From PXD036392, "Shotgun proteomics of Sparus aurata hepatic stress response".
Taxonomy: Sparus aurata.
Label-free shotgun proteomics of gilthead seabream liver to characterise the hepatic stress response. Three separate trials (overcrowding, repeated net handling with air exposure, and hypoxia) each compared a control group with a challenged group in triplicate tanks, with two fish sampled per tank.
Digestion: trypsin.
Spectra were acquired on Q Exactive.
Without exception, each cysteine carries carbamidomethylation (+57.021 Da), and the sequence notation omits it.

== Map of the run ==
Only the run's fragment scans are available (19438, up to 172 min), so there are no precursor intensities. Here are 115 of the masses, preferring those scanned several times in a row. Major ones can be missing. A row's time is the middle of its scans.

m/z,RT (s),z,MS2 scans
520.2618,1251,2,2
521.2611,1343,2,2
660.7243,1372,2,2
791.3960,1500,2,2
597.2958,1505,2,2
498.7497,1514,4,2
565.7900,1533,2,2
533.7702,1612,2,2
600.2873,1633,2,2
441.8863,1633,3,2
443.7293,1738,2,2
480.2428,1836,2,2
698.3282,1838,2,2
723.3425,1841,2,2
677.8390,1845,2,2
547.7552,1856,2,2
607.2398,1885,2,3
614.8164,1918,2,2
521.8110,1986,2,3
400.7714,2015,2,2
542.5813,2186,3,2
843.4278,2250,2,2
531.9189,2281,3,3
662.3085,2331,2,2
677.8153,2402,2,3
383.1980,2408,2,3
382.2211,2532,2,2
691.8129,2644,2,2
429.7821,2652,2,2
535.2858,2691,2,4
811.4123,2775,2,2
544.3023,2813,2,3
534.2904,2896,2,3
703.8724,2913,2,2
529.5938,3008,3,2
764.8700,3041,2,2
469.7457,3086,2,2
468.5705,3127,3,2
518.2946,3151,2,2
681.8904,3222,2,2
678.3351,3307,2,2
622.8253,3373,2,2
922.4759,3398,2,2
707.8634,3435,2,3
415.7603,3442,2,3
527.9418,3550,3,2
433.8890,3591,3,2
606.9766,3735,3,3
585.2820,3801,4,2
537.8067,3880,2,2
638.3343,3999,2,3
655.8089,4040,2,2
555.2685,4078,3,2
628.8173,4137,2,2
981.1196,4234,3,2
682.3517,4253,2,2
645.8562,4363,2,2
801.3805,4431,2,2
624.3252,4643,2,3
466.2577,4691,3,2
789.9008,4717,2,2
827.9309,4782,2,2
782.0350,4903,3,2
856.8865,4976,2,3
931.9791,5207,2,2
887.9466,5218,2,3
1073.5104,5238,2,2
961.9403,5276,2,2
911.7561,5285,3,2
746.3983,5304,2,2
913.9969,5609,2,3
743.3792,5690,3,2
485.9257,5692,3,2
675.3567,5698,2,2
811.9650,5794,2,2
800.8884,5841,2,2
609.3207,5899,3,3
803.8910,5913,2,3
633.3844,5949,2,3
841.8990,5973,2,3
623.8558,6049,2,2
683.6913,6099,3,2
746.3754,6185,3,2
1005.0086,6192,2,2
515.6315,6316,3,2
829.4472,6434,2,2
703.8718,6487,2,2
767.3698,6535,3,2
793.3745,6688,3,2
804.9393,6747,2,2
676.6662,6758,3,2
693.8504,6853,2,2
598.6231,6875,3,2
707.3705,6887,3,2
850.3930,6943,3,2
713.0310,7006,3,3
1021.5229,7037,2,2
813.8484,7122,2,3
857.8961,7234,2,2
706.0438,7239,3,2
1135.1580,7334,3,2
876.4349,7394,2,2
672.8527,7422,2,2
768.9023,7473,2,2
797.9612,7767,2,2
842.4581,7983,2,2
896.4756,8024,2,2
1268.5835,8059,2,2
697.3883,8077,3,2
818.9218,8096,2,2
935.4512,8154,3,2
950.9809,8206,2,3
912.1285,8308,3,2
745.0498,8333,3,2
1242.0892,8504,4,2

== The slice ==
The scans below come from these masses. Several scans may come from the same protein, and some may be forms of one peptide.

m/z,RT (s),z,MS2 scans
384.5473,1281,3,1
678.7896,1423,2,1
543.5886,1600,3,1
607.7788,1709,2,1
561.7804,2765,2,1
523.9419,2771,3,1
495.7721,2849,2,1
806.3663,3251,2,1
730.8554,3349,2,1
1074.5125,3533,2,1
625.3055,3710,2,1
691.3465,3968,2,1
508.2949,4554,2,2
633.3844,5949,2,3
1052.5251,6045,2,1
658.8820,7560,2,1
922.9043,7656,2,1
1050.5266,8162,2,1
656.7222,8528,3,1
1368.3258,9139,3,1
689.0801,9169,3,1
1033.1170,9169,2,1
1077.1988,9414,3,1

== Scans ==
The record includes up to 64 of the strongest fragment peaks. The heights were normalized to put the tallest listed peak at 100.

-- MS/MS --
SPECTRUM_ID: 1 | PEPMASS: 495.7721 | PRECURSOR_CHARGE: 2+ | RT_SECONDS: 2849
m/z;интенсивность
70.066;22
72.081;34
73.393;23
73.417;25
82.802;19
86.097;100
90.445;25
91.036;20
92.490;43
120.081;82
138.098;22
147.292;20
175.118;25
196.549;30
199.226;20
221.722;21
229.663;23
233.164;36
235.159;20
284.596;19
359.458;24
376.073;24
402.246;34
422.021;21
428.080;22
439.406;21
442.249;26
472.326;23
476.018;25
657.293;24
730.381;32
Peptide candidates: {"LFGAAEVQR": "long shot"}
Fragment ions: 175.118 is y1, 402.246 is y3, 730.381 is y7, 442.249 is b5-18, 233.164 is a2, 72.081 is imm. V, 86.097 is imm. L/I, 120.081 is imm. F

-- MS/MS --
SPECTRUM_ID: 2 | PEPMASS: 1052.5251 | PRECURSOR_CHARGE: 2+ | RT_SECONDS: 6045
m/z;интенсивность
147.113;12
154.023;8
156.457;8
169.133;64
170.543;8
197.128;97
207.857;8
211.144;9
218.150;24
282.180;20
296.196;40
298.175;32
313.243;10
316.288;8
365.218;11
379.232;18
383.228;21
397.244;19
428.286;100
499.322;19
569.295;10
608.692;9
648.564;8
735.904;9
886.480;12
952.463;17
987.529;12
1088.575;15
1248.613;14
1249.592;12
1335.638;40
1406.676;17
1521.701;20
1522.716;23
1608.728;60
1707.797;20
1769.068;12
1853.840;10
Peptide candidates: {"SLPVVSN[+0.9840]ASCTTNCLAPLAK": "near certain"}
Fragment ions: 147.113 is y1, 218.150 is y2, 428.286 is y4, 499.322 is y5, 886.480 is y8, 987.529 is y9, 1088.575 is y10, 1248.613 is y11, 1335.638 is y12, 1406.676 is y13, 1521.701 is y14, 1608.728 is y15, 1707.797 is y16, 952.463 is y18^2, 298.175 is b3, 397.244 is b4, 379.232 is b4-18, 169.133 is PV-28 internal, 197.128 is PV internal, 211.144 is LP internal, 282.180 is LAP internal, 296.196 is PVV internal, 383.228 is PVVS internal, 569.295 is PVVSN[+0.9840]A internal, 1522.716 is y14 iso1

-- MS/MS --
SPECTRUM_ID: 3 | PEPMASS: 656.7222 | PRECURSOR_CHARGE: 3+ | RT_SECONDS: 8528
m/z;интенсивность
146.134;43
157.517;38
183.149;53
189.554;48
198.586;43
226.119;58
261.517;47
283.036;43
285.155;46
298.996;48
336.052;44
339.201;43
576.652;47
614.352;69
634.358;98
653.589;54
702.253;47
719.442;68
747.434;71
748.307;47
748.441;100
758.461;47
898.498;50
Peptide candidates: {"LPPGPTALPLIGNLPQLEK": "toss-up"}
Fragment ions: 614.352 is y5, 898.498 is y8, 634.358 is b7, 747.434 is b8, 183.149 is a2, 719.442 is a8, 285.155 is IGN internal, 339.201 is LPQ internal

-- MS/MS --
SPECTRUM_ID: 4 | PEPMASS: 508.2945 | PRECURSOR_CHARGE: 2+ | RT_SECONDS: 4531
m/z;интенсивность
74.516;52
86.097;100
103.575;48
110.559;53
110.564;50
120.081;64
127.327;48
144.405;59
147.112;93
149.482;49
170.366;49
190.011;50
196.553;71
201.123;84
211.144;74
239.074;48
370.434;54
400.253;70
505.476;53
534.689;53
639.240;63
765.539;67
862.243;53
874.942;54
Peptide candidates: no confident match

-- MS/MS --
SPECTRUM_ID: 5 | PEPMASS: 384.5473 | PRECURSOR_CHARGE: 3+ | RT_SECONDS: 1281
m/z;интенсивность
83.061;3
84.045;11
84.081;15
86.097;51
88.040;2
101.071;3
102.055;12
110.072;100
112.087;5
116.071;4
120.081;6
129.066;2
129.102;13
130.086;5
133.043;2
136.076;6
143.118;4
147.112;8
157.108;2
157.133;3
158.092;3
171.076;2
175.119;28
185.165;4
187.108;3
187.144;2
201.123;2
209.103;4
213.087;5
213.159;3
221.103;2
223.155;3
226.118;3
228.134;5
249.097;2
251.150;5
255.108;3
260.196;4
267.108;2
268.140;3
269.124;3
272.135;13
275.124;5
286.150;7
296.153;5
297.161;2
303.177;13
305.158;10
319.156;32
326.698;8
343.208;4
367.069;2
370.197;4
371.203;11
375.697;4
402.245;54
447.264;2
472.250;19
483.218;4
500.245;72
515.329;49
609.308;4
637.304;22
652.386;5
Peptide candidates: {"RDVEHLVQR": "near certain"}
Fragment ions: 175.119 is y1, 303.177 is y2, 402.245 is y3, 515.329 is y4, 652.386 is y5, 326.698 is y5^2, 272.135 is b2, 371.203 is b3, 500.245 is b4, 637.304 is b5, 319.156 is b5^2, 375.697 is b6^2, 157.108 is y1-18, 158.092 is y1-17, 286.150 is y2-17, 255.108 is b2-17, 483.218 is b4-17, 343.208 is a3, 472.250 is a4, 609.308 is a5, 185.165 is LV-28 internal, 213.159 is LV internal, 223.155 is HL-28 internal, 228.134 is VQ internal, 249.097 is EH-18 internal, 251.150 is HL internal, 267.108 is EH internal, 84.045 is imm. E-18, 86.097 is imm. L/I, 88.040 is imm. D, 101.071 is imm. Q, 102.055 is imm. E, 110.072 is imm. H, 112.087 is imm. R-17

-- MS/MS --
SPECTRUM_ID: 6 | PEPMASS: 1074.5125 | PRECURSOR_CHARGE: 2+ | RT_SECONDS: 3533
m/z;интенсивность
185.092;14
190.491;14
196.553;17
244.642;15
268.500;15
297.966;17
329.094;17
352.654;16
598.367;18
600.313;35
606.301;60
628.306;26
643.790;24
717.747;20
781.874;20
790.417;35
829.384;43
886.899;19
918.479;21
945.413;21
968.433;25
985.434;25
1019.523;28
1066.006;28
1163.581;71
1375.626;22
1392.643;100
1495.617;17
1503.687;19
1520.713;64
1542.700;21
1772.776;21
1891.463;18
Peptide candidates: {"LVYDHQNDGSTQALGTCLR": "near certain"}
Fragment ions: 606.301 is y5, 790.417 is y7, 918.479 is y8, 1019.523 is y9, 1163.581 is y11, 1392.643 is y13, 1520.713 is y14, 829.384 is y15^2, 1772.776 is y16, 886.899 is y16^2, 968.433 is y17^2, 628.306 is b5, 985.434 is b8, 1542.700 is b14, 1375.626 is y13-17, 1503.687 is y14-17, 600.313 is a5, 1066.006 is precursor-17^2

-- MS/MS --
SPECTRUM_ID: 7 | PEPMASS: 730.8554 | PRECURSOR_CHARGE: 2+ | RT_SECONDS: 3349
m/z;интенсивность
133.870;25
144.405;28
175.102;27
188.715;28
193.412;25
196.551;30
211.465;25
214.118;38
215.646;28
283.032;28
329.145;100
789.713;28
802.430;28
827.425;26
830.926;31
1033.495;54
Peptide candidates: {"VNDVCANGEELIK": "very likely"}
Fragment ions: 802.430 is y7, 1033.495 is y9, 214.118 is b2, 329.145 is b3

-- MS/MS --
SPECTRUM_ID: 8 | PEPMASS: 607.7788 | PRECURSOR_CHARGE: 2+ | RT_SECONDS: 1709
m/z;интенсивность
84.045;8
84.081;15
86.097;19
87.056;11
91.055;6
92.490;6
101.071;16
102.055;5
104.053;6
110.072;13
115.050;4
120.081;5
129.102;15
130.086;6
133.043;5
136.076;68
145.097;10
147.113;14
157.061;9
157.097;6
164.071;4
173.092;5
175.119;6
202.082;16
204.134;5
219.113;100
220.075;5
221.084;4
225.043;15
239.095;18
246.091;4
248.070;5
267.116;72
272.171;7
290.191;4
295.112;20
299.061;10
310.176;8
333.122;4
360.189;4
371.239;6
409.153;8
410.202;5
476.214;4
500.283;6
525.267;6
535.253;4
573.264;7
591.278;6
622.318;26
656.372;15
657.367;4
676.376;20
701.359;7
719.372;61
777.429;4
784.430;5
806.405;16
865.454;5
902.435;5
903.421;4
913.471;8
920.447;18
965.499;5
Peptide candidates: {"YMNSPPSQYK": "near certain"}
Fragment ions: 147.113 is y1, 310.176 is y2, 525.267 is y4, 622.318 is y5, 719.372 is y6, 360.189 is y6^2, 806.405 is y7, 920.447 is y8, 295.112 is b2, 409.153 is b3, 129.102 is y1-18, 130.086 is y1-17, 701.359 is y6-18, 902.435 is y8-18, 903.421 is y8-17, 267.116 is a2, 202.082 is NS internal, 246.091 is MN internal, 333.122 is MNS internal, 410.202 is PPSQ internal, 476.214 is PSQY internal, 573.264 is PPSQY internal, 84.045 is imm. Q-17, 84.081 is imm. K-17, 87.056 is imm. N, 101.071 is imm. Q, 104.053 is imm. M, 136.076 is imm. Y

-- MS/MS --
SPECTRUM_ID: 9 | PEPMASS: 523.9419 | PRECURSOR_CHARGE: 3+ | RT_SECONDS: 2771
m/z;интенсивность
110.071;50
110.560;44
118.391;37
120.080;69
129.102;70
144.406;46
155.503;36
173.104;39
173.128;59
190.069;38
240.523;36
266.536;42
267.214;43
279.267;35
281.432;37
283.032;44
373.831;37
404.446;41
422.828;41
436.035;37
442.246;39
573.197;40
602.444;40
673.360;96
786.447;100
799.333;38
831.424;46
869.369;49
Peptide candidates: {"KAWSTVSHAAGEGIR": "toss-up"}
Fragment ions: 673.360 is b6, 110.071 is imm. H

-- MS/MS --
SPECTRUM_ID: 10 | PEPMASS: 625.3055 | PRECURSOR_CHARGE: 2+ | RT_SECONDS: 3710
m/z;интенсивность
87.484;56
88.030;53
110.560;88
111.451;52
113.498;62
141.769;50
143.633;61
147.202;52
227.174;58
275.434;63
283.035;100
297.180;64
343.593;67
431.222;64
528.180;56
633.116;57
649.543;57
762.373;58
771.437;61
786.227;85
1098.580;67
Peptide candidates: {"HVHGGDTEGKGR": "toss-up"}
Fragment ions: 762.373 is y7, 431.222 is b4

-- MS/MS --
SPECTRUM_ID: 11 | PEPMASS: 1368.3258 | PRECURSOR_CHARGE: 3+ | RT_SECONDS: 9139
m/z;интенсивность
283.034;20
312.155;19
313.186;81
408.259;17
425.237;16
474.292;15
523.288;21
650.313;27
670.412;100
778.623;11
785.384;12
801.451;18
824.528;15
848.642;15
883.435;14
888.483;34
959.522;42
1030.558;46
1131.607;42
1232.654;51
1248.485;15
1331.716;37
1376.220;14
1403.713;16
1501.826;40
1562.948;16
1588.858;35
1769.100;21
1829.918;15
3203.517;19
Peptide candidates: {"QALLDSGYFGDDILCHFCASMISGLVTTAASMPVDIVK": "very likely"}
Fragment ions: 474.292 is y4, 670.412 is y6, 801.451 is y7, 888.483 is y8, 959.522 is y9, 1030.558 is y10, 1131.607 is y11, 1232.654 is y12, 1331.716 is y13, 1501.826 is y15, 1588.858 is y16, 313.186 is b3, 408.259 is b4-18, 523.288 is b5-18, 312.155 is PVD internal, 425.237 is PVDI internal

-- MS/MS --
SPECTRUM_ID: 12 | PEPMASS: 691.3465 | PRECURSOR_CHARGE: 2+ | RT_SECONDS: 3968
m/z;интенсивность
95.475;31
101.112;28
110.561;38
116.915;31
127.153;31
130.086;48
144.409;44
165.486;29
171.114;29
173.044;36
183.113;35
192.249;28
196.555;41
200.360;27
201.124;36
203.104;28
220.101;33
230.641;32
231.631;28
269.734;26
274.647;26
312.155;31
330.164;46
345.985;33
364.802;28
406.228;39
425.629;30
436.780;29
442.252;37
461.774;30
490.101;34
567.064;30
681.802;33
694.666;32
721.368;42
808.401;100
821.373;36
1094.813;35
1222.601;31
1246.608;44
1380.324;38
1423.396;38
Peptide candidates: {"VTEMISSLDSATK": "very likely"}
Fragment ions: 406.228 is y4, 721.368 is y7, 808.401 is y8, 201.124 is b2, 330.164 is b3, 130.086 is y1-17, 183.113 is b2-18, 312.155 is b3-18

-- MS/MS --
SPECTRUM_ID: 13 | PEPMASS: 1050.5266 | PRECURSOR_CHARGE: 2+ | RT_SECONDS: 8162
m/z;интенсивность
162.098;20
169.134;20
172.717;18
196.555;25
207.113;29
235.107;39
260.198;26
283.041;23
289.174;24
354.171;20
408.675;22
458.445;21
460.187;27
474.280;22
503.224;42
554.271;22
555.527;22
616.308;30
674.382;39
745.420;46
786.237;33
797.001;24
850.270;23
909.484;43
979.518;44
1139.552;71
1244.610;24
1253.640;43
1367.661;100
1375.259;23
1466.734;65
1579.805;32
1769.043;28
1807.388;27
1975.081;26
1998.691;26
Peptide candidates: {"SFANTLVDICAYAGSGNVLK": "very likely"}
Fragment ions: 260.198 is y2, 674.382 is y7, 745.420 is y8, 979.518 is y10, 1139.552 is y11, 1367.661 is y13, 1466.734 is y14, 1579.805 is y15, 235.107 is b2, 503.224 is b5-18, 616.308 is b6-18, 207.113 is a2, 460.187 is DICA internal

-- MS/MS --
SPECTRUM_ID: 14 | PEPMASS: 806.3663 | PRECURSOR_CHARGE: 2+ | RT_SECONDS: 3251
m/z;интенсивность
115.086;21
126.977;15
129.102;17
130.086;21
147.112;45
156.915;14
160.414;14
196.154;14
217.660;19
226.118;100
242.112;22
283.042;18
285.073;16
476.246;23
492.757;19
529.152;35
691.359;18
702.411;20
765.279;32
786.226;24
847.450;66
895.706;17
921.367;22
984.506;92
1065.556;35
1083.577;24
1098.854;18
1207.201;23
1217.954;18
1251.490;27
Peptide candidates: {"CCPQ[-17.0265]VHGVTNDTIK": "toss-up"}
Fragment ions: 147.112 is y1, 691.359 is y6, 847.450 is y8, 984.506 is y9, 492.757 is y9^2, 1083.577 is y10, 529.152 is b4, 765.279 is b6, 921.367 is b8, 1251.490 is b11, 129.102 is y1-18, 130.086 is y1-17

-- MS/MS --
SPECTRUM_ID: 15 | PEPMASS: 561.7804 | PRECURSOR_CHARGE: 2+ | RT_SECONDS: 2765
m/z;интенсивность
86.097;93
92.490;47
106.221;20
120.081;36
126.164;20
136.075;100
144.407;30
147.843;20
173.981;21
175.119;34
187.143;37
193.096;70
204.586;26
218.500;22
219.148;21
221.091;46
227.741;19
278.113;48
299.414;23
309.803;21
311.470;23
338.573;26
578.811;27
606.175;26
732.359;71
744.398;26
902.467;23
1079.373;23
Peptide candidates: {"GYGLGISNGER": "very likely"}
Fragment ions: 175.119 is y1, 732.359 is y7, 902.467 is y9, 221.091 is b2, 278.113 is b3, 193.096 is a2, 86.097 is imm. L/I, 136.075 is imm. Y

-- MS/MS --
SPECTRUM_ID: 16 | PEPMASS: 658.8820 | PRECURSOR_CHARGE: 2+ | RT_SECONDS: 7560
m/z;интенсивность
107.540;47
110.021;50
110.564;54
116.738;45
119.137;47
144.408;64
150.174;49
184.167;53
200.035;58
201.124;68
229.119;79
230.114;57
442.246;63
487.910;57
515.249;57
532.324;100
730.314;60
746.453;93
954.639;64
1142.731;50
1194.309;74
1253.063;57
Peptide candidates: {"VETQLTLPFLR": "very likely"}
Fragment ions: 532.324 is y4, 746.453 is y6, 229.119 is b2, 201.124 is a2

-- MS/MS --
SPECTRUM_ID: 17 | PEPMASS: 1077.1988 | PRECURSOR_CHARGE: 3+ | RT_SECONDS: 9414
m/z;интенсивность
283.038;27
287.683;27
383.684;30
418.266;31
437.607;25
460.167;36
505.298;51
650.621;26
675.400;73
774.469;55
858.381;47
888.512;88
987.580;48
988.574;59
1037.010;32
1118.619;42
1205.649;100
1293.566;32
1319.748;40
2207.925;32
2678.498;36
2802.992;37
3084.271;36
Peptide candidates: {"SADGEVEGLTDAFTELEFLSMVNVGLSSLAK": "very likely"}
Fragment ions: 418.266 is y4, 505.298 is y5, 675.400 is y7, 774.469 is y8, 888.512 is y9, 987.580 is y10, 1118.619 is y11, 1205.649 is y12, 460.167 is b5, 858.381 is b9

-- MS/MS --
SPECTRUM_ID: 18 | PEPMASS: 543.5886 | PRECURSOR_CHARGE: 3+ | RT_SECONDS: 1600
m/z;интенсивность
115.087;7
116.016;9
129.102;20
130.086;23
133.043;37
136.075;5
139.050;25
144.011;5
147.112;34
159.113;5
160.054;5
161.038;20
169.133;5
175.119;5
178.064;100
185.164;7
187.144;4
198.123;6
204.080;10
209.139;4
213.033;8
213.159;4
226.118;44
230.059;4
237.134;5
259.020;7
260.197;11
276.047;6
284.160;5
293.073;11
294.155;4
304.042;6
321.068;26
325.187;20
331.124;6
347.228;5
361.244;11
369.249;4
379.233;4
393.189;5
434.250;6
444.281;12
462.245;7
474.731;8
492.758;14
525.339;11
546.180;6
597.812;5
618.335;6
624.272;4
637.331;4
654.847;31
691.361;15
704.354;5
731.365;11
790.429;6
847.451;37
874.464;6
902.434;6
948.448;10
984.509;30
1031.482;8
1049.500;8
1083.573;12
Peptide candidates: {"CCPQVHGVTNDTIK": "near certain"}
Fragment ions: 147.112 is y1, 260.197 is y2, 361.244 is y3, 691.361 is y6, 790.429 is y7, 847.451 is y8, 984.509 is y9, 492.758 is y9^2, 1083.573 is y10, 654.847 is y12^2, 321.068 is b2, 546.180 is b4, 129.102 is y1-18, 130.086 is y1-17, 597.812 is y11-17^2, 133.043 is a1, 293.073 is a2, 294.155 is VHG internal, 325.187 is PQV internal, 331.124 is TND internal, 462.245 is PQVH internal, 618.335 is PQVHGV internal

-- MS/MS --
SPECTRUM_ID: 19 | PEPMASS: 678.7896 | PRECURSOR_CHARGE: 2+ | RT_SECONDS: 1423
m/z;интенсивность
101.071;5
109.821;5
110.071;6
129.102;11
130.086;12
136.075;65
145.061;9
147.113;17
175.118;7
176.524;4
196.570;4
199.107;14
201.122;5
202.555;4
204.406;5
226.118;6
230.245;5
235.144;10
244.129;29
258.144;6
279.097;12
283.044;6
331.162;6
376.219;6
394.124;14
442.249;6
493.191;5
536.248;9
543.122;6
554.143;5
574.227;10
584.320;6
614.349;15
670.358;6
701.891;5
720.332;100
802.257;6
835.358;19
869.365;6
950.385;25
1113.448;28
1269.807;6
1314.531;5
Peptide candidates: {"SGVYDDPSCTQK": "near certain"}
Fragment ions: 147.113 is y1, 376.219 is y3, 536.248 is y4, 720.332 is y6, 835.358 is y7, 950.385 is y8, 1113.448 is y9, 145.061 is b2, 244.129 is b3, 129.102 is y1-18, 130.086 is y1-17, 258.144 is y2-17, 226.118 is b3-18, 279.097 is YD internal, 394.124 is YDD internal, 493.191 is VYDD internal, 574.227 is PSCTQ internal, 101.071 is imm. Q, 136.075 is imm. Y

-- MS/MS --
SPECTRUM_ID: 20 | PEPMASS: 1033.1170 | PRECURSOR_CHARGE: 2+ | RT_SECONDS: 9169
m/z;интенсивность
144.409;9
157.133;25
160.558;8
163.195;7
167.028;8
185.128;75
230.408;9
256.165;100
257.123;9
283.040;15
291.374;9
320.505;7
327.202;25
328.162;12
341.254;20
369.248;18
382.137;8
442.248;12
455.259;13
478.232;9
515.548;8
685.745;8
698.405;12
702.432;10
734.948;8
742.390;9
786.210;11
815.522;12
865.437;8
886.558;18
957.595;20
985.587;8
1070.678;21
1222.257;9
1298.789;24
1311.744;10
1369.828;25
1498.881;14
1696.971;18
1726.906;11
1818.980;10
Peptide candidates: {"ALAIAQQADIIAALTLEVLK": "near certain"}
Fragment ions: 702.432 is y6, 815.522 is y7, 886.558 is y8, 957.595 is y9, 1070.678 is y10, 1298.789 is y12, 1369.828 is y13, 1696.971 is y16, 185.128 is b2, 256.165 is b3, 369.248 is b4, 341.254 is y3-18, 865.437 is b9-17, 157.133 is a2, 257.123 is QQ internal, 328.162 is AQQ internal

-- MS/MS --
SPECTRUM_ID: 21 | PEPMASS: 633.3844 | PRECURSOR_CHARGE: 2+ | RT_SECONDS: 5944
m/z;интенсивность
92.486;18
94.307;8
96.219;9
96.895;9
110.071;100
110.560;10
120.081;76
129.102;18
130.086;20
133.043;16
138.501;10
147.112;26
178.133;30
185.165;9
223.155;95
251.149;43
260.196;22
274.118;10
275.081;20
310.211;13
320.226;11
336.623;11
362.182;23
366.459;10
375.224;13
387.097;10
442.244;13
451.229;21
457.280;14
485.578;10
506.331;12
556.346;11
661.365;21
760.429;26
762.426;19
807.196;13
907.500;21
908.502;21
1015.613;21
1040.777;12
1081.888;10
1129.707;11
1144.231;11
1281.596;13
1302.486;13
Peptide candidates: {"HIEAPLVFVIK": "near certain"}
Fragment ions: 147.112 is y1, 260.196 is y2, 506.331 is y4, 1015.613 is y9, 251.149 is b2, 451.229 is b4, 661.365 is b6, 760.429 is b7, 907.500 is b8, 129.102 is y1-18, 130.086 is y1-17, 556.346 is y10-17^2, 362.182 is b3-18, 223.155 is a2, 310.211 is PLV internal, 457.280 is PLVF internal, 110.071 is imm. H, 120.081 is imm. F, 908.502 is b8 iso1

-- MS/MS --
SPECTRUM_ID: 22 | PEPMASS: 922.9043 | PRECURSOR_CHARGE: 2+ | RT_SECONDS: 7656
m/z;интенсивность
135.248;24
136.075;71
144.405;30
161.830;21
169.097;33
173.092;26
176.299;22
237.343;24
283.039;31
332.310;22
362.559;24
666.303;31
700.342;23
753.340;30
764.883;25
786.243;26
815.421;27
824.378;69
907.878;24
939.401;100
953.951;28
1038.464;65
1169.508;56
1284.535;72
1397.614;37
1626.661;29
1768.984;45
Peptide candidates: {"ATGSMLDMVDASSMLCR": "near certain"}
Fragment ions: 666.303 is y5, 753.340 is y6, 824.378 is y7, 939.401 is y8, 1038.464 is y9, 1169.508 is y10, 1284.535 is y11, 1397.614 is y12, 173.092 is b2

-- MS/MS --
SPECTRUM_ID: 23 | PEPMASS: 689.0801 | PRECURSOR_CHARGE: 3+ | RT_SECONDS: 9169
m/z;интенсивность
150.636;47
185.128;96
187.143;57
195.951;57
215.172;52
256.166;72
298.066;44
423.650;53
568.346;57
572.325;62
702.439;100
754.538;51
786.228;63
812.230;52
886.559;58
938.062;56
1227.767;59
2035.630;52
Same neutral mass as scan 20, at another charge and at about the same time. Shared peaks include that scan's b2, b3, y6 and y8.
Peptide candidates: {"ALAIAQQADIIAALTLEVLK": "very likely"}
Fragment ions: 702.439 is y6, 886.559 is y8, 185.128 is b2, 256.166 is b3, 568.346 is b6

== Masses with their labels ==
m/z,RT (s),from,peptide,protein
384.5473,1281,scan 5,RDVEHLVQR,LMAN1
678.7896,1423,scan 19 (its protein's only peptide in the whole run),SGVYDDPSCTQK,CTSS (rests on one peptide)
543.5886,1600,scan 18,CCPQVHGVTNDTIK,HAL
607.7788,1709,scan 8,YMNSPPSQYK,UCP1
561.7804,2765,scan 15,GYGLGISNGER,"a variant or close relative of Cytochrome P450, family 2, subfamily Y, polypeptide 3 (A0A671WT51)"
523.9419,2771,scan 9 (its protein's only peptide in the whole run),KAWSTVSHAAGEGIR (uncertain),"KMT2A, if the peptide is right (rests on one peptide)"
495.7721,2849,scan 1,LFGAAEVQR (only a guess),"SPTAN1, if the peptide is right"
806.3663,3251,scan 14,CCPQ[-17.0265]VHGVTNDTIK (only a guess),"HAL, if the peptide is right"
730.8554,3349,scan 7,VNDVCANGEELIK,SPTAN1
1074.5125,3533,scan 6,LVYDHQNDGSTQALGTCLR,LMAN1
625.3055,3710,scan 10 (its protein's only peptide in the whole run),HVHGGDTEGKGR (uncertain),"lonrf4, if the peptide is right (rests on one peptide)"
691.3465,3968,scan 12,VTEMISSLDSATK,SERPINA10
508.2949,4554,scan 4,no label,-
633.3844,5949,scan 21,HIEAPLVFVIK,TMT1A
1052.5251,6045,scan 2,SLPVVSN[+0.9840]ASCTTNCLAPLAK,GAPDH
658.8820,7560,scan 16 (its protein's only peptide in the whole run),VETQLTLPFLR,MOGS (rests on one peptide)
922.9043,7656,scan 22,ATGSMLDMVDASSMLCR,TTC38
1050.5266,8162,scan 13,SFANTLVDICAYAGSGNVLK,PSMD2
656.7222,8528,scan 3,LPPGPTALPLIGNLPQLEK (uncertain),"Cytochrome P450, family 2, subfamily Y, polypeptide 3 (A0A671WT51), if the peptide is right"
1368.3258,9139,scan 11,QALLDSGYFGDDILCHFCASMISGLVTTAASMPVDIVK,SLC25A11
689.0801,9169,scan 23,ALAIAQQADIIAALTLEVLK,HAL
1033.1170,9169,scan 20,ALAIAQQADIIAALTLEVLK,HAL
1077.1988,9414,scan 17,SADGEVEGLTDAFTELEFLSMVNVGLSSLAK,ANP32E

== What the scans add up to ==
- Scans 5 and 6: 2 peptides of Lectin, mannose-binding, 1 (LMAN1, A0A671VHL7). These scans cover residues 176-194 and 453-461 of its 515 residues.
- Scans 18, 20 and 23: 2 peptides of Histidine ammonia-lyase (HAL, A0A671U271). These scans cover residues 353-372 and 429-442 of its 684 residues. Scan 14 may belong here too.